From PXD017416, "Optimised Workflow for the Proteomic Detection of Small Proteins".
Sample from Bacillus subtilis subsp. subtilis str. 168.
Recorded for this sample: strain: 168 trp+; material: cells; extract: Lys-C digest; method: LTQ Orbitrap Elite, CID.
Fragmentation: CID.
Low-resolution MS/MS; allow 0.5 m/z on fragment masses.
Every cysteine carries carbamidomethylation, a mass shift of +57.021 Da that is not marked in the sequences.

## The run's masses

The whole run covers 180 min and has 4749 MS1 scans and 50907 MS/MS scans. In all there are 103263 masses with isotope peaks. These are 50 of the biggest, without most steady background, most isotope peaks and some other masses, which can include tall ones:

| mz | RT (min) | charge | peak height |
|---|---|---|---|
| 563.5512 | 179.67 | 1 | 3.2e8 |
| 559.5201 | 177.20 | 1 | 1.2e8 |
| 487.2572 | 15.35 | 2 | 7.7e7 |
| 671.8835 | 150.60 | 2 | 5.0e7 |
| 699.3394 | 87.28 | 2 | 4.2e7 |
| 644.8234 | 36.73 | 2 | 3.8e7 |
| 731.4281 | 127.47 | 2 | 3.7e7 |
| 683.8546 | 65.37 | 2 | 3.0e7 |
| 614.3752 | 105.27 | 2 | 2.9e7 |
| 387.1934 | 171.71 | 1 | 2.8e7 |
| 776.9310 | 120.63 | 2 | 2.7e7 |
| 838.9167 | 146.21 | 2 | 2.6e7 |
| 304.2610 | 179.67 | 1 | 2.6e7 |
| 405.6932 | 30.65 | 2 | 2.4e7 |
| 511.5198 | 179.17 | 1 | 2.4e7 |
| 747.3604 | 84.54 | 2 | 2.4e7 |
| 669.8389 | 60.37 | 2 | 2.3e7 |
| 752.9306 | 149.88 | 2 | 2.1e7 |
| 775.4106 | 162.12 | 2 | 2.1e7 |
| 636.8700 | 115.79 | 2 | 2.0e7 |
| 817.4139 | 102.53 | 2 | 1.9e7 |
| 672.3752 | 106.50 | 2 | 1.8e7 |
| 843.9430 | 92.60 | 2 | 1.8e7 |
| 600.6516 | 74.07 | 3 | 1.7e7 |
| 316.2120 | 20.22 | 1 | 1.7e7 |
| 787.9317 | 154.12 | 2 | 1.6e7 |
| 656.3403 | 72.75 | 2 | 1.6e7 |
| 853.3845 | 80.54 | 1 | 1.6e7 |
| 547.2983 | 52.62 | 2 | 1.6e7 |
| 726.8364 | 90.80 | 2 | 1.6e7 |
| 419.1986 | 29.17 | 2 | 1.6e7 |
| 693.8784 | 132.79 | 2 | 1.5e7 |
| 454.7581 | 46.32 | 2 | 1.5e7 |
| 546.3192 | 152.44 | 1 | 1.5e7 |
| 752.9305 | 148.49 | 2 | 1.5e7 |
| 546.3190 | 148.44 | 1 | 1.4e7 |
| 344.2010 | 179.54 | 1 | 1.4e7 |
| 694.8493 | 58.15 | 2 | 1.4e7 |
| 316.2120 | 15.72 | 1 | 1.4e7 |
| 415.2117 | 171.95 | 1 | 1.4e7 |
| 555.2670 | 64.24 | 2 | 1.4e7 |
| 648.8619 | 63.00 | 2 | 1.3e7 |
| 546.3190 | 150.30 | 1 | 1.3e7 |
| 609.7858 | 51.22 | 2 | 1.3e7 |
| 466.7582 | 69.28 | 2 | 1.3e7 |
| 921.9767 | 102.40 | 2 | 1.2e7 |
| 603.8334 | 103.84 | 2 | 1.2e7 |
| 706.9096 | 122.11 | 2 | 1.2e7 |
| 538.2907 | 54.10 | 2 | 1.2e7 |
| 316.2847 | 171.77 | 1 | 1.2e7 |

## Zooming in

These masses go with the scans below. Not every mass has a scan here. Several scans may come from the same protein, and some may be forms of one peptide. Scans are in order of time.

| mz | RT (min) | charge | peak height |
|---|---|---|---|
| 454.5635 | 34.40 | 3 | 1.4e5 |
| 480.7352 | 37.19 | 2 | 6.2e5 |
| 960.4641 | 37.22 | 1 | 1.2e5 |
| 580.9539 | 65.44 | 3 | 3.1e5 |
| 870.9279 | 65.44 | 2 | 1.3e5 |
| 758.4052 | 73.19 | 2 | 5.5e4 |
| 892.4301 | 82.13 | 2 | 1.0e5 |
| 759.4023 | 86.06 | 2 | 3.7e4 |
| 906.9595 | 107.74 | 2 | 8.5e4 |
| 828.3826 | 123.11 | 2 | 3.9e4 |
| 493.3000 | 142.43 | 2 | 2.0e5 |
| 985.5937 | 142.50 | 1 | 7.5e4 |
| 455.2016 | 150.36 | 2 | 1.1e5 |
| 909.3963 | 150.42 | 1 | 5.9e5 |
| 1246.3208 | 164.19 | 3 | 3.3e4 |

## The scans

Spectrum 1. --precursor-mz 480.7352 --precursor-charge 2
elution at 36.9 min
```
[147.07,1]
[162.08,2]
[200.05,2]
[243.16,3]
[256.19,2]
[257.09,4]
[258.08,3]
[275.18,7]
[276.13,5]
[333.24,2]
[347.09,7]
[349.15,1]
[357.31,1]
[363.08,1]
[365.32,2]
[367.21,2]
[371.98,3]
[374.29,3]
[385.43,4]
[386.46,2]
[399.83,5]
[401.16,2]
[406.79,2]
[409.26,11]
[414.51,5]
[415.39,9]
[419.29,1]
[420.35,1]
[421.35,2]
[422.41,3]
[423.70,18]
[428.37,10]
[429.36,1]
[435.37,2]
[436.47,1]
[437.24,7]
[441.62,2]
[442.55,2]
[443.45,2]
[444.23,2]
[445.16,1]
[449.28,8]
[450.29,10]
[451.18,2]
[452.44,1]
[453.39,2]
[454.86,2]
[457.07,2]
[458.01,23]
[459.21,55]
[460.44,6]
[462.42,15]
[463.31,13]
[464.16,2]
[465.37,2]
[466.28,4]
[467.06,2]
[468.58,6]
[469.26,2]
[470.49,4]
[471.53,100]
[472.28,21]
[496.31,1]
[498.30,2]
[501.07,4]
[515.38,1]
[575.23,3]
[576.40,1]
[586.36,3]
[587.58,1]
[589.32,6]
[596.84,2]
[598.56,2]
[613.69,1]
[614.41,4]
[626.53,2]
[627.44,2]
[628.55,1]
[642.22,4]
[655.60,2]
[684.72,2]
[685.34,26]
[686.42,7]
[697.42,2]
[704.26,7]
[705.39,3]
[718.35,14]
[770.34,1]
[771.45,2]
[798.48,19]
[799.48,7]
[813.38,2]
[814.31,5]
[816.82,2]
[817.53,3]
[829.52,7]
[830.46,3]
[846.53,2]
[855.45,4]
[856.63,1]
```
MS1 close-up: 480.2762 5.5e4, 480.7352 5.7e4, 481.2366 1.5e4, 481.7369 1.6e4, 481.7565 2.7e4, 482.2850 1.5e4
What it could be: {"[+43.0058]-AQEELAEK": "probable, 90%"}
Source protein: Nucleoid-associated protein YaaK (yaaK, P24281)
Identified fragments: 243.16: b2, 276.13: y2, 423.70: y7(2+), 471.53: prec-H2O(2+), 589.32: y5, 614.41: b5, 685.34: b6, 686.42: b6 13C, 718.35: y6, 814.31: b7

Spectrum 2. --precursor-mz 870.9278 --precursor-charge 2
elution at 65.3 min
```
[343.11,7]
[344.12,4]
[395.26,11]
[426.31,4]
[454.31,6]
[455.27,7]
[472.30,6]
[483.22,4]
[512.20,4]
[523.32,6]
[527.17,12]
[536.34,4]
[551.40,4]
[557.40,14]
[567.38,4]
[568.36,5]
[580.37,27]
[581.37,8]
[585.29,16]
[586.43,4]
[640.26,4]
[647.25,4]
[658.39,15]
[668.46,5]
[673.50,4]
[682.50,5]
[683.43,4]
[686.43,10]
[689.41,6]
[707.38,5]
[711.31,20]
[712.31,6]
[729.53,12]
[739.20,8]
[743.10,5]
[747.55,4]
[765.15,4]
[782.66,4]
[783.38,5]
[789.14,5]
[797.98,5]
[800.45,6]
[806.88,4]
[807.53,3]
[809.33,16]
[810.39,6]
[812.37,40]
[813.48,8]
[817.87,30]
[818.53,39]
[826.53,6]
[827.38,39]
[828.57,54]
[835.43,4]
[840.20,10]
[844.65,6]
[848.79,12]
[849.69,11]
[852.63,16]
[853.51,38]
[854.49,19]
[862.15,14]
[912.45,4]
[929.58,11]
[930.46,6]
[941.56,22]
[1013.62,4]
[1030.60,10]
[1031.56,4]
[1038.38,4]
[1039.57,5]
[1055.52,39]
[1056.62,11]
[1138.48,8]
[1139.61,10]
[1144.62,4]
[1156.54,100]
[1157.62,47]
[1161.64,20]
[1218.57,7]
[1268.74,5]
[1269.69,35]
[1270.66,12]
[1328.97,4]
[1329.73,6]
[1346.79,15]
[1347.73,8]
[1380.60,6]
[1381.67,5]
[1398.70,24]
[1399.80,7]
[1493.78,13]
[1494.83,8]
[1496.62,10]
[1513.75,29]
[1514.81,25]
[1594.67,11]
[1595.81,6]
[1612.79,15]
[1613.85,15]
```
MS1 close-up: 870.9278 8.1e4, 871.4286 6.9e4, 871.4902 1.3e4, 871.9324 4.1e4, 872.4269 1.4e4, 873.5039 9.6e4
What it could be: {"KVDEITNETMGQFTK": "secure, 99%"}
Source protein: Nucleoid-associated protein YaaK (yaaK, P24281)
Identified fragments: 343.11: b3, 395.26: y3, 454.31: b4-H2O, 455.27: b4-NH3, 472.30: b4, 523.32: y4, 557.40: a5, 567.38: b5-H2O, 568.36: b5-NH3, 580.37: y5, 581.37: y5 13C, 585.29: b5, 586.43: b5 13C, 658.39: a6, 668.46: b6-H2O, 686.43: b6, 711.31: y6, 712.31: y6 13C, 783.38: b7-NH3, 800.45: b7, 806.88: y14(2+), 812.37: y7, 813.48: y7 13C, 862.15: prec-H2O(2+), 912.45: b8-NH3, 929.58: b8, 930.46: b8 13C, 941.56: y8, 1013.62: b9-NH3, 1030.60: b9, 1031.56: b9 13C, 1055.52: y9, 1056.62: y9 13C, 1138.48: y10-H2O, 1139.61: y10-NH3, 1144.62: b10-NH3, 1156.54: y10, 1157.62: y10 13C, 1161.64: b10, 1218.57: b11, 1269.69: y11, 1270.66: y11 13C, 1329.73: b12-NH3, 1346.79: b12, 1347.73: b12 13C, 1380.60: y12-H2O, 1398.70: y12, 1399.80: y12 13C, 1493.78: b13, 1494.83: b13 13C, 1496.62: y13-NH3, 1513.75: y13, 1514.81: y13 13C, 1612.79: y14, 1613.85: y14 13C

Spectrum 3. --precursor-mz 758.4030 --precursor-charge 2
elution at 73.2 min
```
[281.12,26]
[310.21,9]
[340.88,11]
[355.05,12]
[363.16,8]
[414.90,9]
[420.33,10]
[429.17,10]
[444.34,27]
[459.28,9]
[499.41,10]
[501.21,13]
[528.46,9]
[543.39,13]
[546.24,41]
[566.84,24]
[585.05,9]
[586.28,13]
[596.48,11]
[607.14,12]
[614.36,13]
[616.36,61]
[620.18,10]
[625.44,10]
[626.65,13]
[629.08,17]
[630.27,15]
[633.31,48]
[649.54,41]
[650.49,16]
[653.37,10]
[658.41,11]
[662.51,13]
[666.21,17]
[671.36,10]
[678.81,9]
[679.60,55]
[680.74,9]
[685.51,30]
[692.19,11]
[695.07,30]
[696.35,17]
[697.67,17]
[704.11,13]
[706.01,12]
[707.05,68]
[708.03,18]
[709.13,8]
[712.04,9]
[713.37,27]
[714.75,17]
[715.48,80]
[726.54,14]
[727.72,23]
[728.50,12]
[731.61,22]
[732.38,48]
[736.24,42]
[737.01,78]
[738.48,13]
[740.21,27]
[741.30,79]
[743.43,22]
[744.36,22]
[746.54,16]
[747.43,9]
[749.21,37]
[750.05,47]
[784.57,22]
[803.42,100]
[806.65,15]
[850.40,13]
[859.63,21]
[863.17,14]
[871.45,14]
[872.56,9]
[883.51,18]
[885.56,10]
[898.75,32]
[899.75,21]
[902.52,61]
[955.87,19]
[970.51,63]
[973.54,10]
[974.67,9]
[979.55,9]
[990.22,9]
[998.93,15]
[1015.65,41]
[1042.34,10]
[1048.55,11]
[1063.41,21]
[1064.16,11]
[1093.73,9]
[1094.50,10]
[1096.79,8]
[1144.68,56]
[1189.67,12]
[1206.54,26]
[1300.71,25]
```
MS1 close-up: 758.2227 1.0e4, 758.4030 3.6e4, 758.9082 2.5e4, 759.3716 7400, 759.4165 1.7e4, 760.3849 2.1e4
What it could be: {"SQGVEIVAVNVGESK": "secure, 99%"}
Source protein: Thiol-disulfide oxidoreductase ResA (resA, P35160)
Identified fragments: 363.16: y3, 420.33: y4, 501.21: b5, 586.28: a6, 614.36: b6, 633.31: y6, 696.35: b7-NH3, 713.37: b7, 732.38: y7, 749.21: prec-H2O(2+), 803.42: y8, 883.51: b9, 902.52: y9, 979.55: b10-H2O, 1015.65: y10, 1144.68: y11, 1300.71: y13

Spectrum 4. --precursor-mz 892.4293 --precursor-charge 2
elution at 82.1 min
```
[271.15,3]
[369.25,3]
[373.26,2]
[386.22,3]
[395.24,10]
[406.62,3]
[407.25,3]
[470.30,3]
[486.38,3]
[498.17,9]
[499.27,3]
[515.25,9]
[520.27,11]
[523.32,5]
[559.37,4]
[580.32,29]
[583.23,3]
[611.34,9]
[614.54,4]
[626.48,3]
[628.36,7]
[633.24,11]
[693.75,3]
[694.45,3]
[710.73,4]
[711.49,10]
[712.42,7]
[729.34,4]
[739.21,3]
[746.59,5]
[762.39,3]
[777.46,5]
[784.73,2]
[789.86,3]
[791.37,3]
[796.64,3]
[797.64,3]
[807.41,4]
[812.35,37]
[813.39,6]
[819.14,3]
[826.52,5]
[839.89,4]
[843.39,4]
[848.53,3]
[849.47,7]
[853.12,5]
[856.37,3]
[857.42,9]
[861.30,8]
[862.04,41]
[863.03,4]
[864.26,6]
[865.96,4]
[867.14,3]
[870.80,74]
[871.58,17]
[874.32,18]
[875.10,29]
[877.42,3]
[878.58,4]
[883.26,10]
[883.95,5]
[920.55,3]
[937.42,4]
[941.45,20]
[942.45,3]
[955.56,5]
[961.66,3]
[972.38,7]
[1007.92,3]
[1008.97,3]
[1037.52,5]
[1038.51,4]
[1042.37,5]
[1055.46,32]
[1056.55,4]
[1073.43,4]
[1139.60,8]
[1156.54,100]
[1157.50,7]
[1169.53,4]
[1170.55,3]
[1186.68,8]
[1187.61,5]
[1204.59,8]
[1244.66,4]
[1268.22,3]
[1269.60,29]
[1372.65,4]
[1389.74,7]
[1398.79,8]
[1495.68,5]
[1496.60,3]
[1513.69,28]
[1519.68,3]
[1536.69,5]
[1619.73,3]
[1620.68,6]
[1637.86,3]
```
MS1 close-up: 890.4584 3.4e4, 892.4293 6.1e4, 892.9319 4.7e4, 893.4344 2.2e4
Against scan 2, the neutral mass is about 43.00 Da heavier. Recurring here: that scan's y5, y7, y8, y9, y10, y11, y12 and y13. Moved by the same mass: that scan's b3 to 386.22, b4 to 515.25, b5 to 628.36, b6 to 729.34, b7 to 843.39.
What it could be: {"[+43.0058]-KVDEITNETMGQFTK": "favoured, 75%", "K[+43.0058]VDEITNETMGQFTK": "outside chance, 15%"}
The site of the modification is ambiguous.
Source protein: Nucleoid-associated protein YaaK (yaaK, P24281)
Identified fragments (top candidate): 271.15: b2, 369.25: b3-NH3, 386.22: b3, 395.24: y3, 498.17: b4-NH3, 499.27: b4-NH3 13C, 515.25: b4, 523.32: y4, 580.32: y5, 611.34: b5-NH3, 628.36: b5, 711.49: y6 or b6-H2O, 729.34: b6, 812.35: y7, 813.39: y7 13C, 843.39: b7, 883.26: prec-H2O(2+), 941.45: y8, 942.45: y8 13C, 972.38: b8, 1037.52: y9-H2O, 1055.46: y9, 1073.43: b9, 1139.60: y10-NH3, 1156.54: y10, 1157.50: y10 13C, 1186.68: b10-H2O, 1204.59: b10, 1269.60: y11, 1372.65: b12-NH3, 1389.74: b12, 1398.79: y12, 1495.68: y13-H2O, 1513.69: y13, 1519.68: b13-NH3, 1536.69: b13, 1619.73: b14-H2O, 1620.68: b14-NH3, 1637.86: b14

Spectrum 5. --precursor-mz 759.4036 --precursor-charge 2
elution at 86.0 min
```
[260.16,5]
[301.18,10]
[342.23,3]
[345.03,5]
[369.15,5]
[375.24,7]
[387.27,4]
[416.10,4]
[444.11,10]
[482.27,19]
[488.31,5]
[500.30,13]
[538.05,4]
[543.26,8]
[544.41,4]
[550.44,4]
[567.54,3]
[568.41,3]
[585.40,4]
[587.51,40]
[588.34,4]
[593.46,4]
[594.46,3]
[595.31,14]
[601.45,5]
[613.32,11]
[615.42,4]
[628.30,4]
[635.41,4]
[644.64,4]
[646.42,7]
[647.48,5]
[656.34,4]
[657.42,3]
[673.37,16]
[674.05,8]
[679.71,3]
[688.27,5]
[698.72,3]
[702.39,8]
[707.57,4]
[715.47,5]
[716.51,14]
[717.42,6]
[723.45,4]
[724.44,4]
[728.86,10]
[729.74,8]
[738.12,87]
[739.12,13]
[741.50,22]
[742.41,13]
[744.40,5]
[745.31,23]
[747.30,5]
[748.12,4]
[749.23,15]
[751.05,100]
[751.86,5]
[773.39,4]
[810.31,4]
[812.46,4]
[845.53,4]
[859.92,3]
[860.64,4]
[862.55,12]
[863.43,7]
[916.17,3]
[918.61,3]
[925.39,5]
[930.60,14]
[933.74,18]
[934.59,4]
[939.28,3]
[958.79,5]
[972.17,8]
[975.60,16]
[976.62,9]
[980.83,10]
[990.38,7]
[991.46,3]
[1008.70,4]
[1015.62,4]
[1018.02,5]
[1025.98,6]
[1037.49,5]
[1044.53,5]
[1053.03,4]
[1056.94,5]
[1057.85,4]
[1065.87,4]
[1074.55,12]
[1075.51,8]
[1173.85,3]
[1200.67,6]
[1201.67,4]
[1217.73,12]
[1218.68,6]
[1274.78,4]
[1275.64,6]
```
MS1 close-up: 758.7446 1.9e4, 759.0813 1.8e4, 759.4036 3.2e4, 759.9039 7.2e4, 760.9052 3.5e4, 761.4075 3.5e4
What it could be: {"[+43.0058]-EGDVVIIRYEGPK": "probable, 90%"}
Source protein: Dihydroxy-acid dehydratase (ilvD, P51785)
Identified fragments: 301.18: y3, 345.03: b3, 416.10: a4, 444.11: b4, 543.26: b5, 587.51: y10(2+), 593.46: y5, 656.34: b6, 673.37: y12(2+), 741.50: a7, 749.23: y6, 862.55: y7, 863.43: y7 13C, 925.39: b8, 975.60: y8, 976.62: y8 13C, 1074.55: y9, 1075.51: y9 13C, 1173.85: y10, 1200.67: b10-NH3, 1201.67: b10-NH3 13C, 1217.73: b10, 1218.68: b10 13C, 1274.78: b11

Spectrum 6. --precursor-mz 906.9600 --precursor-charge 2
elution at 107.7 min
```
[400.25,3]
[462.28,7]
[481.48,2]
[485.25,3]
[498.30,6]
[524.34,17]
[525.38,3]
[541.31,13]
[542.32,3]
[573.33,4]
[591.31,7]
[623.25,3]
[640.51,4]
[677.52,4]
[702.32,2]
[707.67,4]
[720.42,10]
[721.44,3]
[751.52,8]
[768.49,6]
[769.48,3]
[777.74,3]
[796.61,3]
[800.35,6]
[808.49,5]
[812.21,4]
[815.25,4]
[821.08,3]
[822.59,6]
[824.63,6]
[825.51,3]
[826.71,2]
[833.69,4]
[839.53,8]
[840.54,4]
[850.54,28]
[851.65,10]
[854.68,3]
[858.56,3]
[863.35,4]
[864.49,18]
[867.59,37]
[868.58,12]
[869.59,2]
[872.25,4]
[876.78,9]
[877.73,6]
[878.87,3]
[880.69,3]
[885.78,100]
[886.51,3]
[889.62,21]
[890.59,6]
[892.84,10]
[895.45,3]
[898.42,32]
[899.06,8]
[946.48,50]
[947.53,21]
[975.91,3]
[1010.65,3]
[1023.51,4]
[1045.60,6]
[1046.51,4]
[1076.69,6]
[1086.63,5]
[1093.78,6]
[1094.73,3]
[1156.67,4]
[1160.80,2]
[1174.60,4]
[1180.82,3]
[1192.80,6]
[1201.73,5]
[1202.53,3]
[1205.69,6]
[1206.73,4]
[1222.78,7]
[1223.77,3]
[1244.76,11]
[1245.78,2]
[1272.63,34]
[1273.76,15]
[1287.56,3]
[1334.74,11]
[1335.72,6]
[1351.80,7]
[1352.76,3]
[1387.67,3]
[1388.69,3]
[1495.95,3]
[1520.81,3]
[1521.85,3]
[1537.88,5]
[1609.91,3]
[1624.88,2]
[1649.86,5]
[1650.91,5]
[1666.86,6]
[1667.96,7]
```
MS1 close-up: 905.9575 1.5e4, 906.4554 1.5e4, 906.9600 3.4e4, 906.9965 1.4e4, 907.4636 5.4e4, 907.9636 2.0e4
What it could be: {"[+43.0058]-RILDVQVPEEEWEK": "favoured, 80%", "other": "outside chance, 20%"}
Source protein: Dihydroxy-acid dehydratase (ilvD, P51785), if the peptide is right
Identified fragments: 462.28: y3, 524.34: b4-NH3, 525.38: b4-NH3 13C, 541.31: b4, 542.32: b4 13C, 573.33: y4-H2O, 591.31: y4, 640.51: b5, 720.42: y5, 721.44: y5 13C, 751.52: b6-NH3, 768.49: b6, 769.48: b6 13C, 839.53: a7, 850.54: b7-NH3, 851.65: b7-NH3 13C, 867.59: b7, 868.58: b7 13C, 898.42: prec-H2O(2+), 946.48: y7, 947.53: y7 13C, 1045.60: y8, 1046.51: y8 13C, 1076.69: b9-NH3, 1093.78: b9, 1094.73: b9 13C, 1156.67: y9-NH3, 1205.69: b10-NH3, 1206.73: b10-NH3 13C, 1222.78: b10, 1223.77: b10 13C, 1272.63: y10, 1273.76: y10 13C, 1334.74: b11-NH3, 1335.72: b11-NH3 13C, 1351.80: b11, 1352.76: b11 13C, 1387.67: y11, 1520.81: b12-NH3, 1521.85: b12-NH3 13C, 1537.88: b12, 1649.86: b13-NH3, 1650.91: b13-NH3 13C, 1666.86: b13, 1667.96: b13 13C

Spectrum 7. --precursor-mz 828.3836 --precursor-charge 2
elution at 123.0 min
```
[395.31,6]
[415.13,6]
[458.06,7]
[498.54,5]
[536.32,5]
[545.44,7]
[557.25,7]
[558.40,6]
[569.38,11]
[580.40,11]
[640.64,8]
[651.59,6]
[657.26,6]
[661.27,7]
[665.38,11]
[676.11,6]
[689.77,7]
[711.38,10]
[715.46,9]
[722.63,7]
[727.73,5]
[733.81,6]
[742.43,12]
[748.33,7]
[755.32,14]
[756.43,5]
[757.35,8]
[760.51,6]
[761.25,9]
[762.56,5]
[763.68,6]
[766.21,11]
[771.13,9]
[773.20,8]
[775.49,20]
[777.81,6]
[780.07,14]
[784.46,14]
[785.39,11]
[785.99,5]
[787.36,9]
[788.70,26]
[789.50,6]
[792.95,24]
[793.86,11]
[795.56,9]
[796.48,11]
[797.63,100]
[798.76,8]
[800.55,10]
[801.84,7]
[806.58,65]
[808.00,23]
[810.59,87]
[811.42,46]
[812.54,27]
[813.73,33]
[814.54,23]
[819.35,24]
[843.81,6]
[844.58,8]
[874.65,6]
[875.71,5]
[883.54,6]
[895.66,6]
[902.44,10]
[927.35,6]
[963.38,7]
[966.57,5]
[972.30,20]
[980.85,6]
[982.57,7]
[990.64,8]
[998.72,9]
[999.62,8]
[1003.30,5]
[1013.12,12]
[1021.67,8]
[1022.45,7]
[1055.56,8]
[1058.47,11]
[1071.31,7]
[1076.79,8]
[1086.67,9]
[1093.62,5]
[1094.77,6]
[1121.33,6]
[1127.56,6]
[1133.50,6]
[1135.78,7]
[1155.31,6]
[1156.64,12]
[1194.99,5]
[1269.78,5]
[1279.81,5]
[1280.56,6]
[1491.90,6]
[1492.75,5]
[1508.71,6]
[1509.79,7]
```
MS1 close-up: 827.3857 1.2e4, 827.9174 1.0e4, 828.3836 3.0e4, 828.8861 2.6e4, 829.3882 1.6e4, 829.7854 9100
What it could be: {"[+43.0058]-VDEITNETMGQFTK": "outside chance, 35%", "other": "favoured, 65%"}
Source protein: Nucleoid-associated protein YaaK (yaaK, P24281), if the peptide is right
Identified fragments: 395.31: y3, 580.40: y5, 711.38: y6, 715.46: b6, 819.35: prec-H2O(2+), 844.58: b7, 927.35: b8-H2O, 1055.56: y9, 1058.47: b9-H2O, 1133.50: b10, 1156.64: y10, 1269.78: y11, 1509.79: b13

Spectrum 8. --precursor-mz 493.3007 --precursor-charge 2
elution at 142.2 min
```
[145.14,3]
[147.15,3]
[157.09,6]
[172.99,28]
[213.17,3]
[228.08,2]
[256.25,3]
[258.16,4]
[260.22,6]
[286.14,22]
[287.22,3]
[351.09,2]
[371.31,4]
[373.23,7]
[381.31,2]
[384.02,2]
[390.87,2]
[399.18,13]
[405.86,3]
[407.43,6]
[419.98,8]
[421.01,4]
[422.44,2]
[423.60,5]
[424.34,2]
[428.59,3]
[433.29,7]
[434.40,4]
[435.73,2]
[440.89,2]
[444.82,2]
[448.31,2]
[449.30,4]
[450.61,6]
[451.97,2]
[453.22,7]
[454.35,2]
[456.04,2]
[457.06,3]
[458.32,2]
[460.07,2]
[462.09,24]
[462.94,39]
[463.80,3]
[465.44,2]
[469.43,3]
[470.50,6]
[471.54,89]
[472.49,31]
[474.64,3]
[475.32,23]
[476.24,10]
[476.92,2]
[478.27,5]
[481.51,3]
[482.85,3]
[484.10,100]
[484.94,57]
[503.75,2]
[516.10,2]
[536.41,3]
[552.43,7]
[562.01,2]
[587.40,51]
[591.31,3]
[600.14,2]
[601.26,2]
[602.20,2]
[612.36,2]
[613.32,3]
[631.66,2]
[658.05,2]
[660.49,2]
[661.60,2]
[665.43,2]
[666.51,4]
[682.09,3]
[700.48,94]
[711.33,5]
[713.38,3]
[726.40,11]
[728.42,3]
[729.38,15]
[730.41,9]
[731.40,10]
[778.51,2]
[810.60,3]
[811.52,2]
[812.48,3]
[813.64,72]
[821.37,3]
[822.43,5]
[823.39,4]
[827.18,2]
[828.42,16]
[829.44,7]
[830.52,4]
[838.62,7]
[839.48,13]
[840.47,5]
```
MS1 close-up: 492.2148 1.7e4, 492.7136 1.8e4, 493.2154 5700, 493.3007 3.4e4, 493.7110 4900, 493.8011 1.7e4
What it could be: {"[+43.0058]-EILDVIIK": "probable, 85%", "other": "outside chance, 15%"}
Source protein: Nucleoid-associated protein YaaK (yaaK, P24281)
Identified fragments: 145.14: a1, 147.15: y1, 172.99: b1, 258.16: a2, 260.22: y2, 286.14: b2, 371.31: a3, 373.23: y3, 399.18: b3, 484.10: prec-H2O(2+), 587.40: y5, 613.32: b5, 700.48: y6, 726.40: b6, 813.64: y7, 839.48: b7, 840.47: b7 13C

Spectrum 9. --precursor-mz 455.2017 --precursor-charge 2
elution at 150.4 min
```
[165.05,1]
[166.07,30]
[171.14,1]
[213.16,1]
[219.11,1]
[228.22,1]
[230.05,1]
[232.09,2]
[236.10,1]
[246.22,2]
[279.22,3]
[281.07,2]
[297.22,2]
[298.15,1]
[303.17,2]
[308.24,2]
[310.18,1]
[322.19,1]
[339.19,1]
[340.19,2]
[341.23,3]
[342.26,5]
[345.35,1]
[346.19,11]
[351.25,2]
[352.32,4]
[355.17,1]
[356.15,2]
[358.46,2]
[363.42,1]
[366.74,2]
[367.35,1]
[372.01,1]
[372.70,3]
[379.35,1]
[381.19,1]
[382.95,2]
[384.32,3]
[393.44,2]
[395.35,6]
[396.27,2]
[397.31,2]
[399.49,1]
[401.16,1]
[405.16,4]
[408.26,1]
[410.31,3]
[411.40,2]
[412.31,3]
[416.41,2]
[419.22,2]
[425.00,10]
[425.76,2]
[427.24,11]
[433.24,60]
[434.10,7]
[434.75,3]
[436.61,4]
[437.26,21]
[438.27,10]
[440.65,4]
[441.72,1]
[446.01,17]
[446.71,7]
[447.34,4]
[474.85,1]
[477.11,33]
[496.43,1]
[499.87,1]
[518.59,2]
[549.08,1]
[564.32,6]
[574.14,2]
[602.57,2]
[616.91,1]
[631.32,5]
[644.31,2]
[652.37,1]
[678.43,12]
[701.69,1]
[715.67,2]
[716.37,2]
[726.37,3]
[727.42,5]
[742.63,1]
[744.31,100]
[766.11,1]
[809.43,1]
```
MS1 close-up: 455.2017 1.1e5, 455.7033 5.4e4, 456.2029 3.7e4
What it could be: {"[+43.0058]-GMNMPGLF": "probable, 85%", "other": "outside chance, 15%"}
Source protein: Nucleoid-associated protein YaaK (yaaK, P24281)
Identified fragments: 166.07: y1, 232.09: b2, 279.22: y2, 346.19: b3, 433.24: y4, 434.10: y4 13C, 446.01: prec-H2O(2+), 477.11: b4, 564.32: y5, 631.32: b6, 678.43: y6, 716.37: a7, 726.37: b7-H2O, 744.31: b7

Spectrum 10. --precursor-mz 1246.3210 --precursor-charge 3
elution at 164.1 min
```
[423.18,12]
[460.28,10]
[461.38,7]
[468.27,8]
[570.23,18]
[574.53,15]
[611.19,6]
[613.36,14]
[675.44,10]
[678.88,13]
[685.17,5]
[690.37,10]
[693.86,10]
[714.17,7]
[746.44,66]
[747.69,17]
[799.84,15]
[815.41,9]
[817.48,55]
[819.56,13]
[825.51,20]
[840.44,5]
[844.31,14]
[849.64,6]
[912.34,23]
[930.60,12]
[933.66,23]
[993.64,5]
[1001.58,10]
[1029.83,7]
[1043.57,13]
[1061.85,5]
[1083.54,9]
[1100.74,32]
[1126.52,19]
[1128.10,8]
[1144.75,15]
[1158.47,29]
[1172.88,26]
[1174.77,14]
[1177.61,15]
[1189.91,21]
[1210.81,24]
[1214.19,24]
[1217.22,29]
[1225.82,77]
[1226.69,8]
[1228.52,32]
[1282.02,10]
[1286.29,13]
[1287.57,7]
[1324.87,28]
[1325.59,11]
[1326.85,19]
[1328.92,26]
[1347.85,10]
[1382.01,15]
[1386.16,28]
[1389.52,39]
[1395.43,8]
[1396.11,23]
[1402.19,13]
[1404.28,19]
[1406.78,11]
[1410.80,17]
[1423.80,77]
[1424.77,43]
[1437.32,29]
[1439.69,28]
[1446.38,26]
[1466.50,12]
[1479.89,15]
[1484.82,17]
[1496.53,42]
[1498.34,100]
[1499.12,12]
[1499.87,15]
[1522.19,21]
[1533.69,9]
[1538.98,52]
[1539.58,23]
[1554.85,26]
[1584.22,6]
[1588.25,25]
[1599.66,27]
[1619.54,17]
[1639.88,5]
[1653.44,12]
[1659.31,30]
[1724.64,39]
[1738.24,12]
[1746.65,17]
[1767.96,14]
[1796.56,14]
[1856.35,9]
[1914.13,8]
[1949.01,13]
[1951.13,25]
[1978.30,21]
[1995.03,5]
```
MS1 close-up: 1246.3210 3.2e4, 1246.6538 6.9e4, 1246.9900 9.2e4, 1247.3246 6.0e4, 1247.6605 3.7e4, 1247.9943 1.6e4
What it could be: {"[+43.0058]-EILDVIIKEEVVDPEDIDMLQDLVLAATNEALK": "outside chance, 35%", "other": "favoured, 65%"}
Source protein: Nucleoid-associated protein YaaK (yaaK, P24281), if the peptide is right
Identified fragments: 460.28: y4, 574.53: y5, 613.36: b5, 675.44: y6, 746.44: y7, 817.48: y8, 930.60: y9, 1029.83: y10, 1225.82: b10, 1226.69: b10 13C, 1324.87: b11, 1386.16: y25(2+) or y13, 1395.43: b24-H2O(2+), 1404.28: b24(2+), 1423.80: b12, 1424.77: b12 13C, 1496.53: b26(2+), 1538.98: b13

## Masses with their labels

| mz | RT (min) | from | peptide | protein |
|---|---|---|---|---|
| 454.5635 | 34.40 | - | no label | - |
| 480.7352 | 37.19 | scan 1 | [+43.0058]-AQEELAEK | yaaK |
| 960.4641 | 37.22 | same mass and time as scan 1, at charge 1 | [+43.0058]-AQEELAEK | yaaK |
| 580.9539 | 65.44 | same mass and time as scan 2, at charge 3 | KVDEITNETMGQFTK | yaaK |
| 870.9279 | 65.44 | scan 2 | KVDEITNETMGQFTK | yaaK |
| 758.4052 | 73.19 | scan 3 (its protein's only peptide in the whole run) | SQGVEIVAVNVGESK | resA (rests on one peptide) |
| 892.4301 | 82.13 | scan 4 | [+43.0058]-KVDEITNETMGQFTK (site uncertain) | yaaK |
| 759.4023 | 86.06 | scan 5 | [+43.0058]-EGDVVIIRYEGPK | ilvD |
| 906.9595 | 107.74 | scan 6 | [+43.0058]-RILDVQVPEEEWEK (uncertain) | ilvD, if the peptide is right |
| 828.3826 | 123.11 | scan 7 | [+43.0058]-VDEITNETMGQFTK (only a guess) | yaaK, if the peptide is right |
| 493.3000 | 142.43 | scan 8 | [+43.0058]-EILDVIIK | yaaK |
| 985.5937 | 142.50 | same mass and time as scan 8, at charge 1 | [+43.0058]-EILDVIIK | yaaK |
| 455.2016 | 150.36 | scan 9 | [+43.0058]-GMNMPGLF | yaaK |
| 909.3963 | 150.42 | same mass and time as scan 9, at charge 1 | [+43.0058]-GMNMPGLF | yaaK |
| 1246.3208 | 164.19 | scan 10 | [+43.0058]-EILDVIIKEEVVDPEDIDMLQDLVLAATNEALK (only a guess) | yaaK, if the peptide is right |

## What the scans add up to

- Scans 1, 2, 4, 8 and 9: 4 peptides of Nucleoid-associated protein YaaK (yaaK, P24281). These scans cover residues 25-32, 52-59 and 85-107 of its 107 residues. Scans 7 and 10 may belong here too.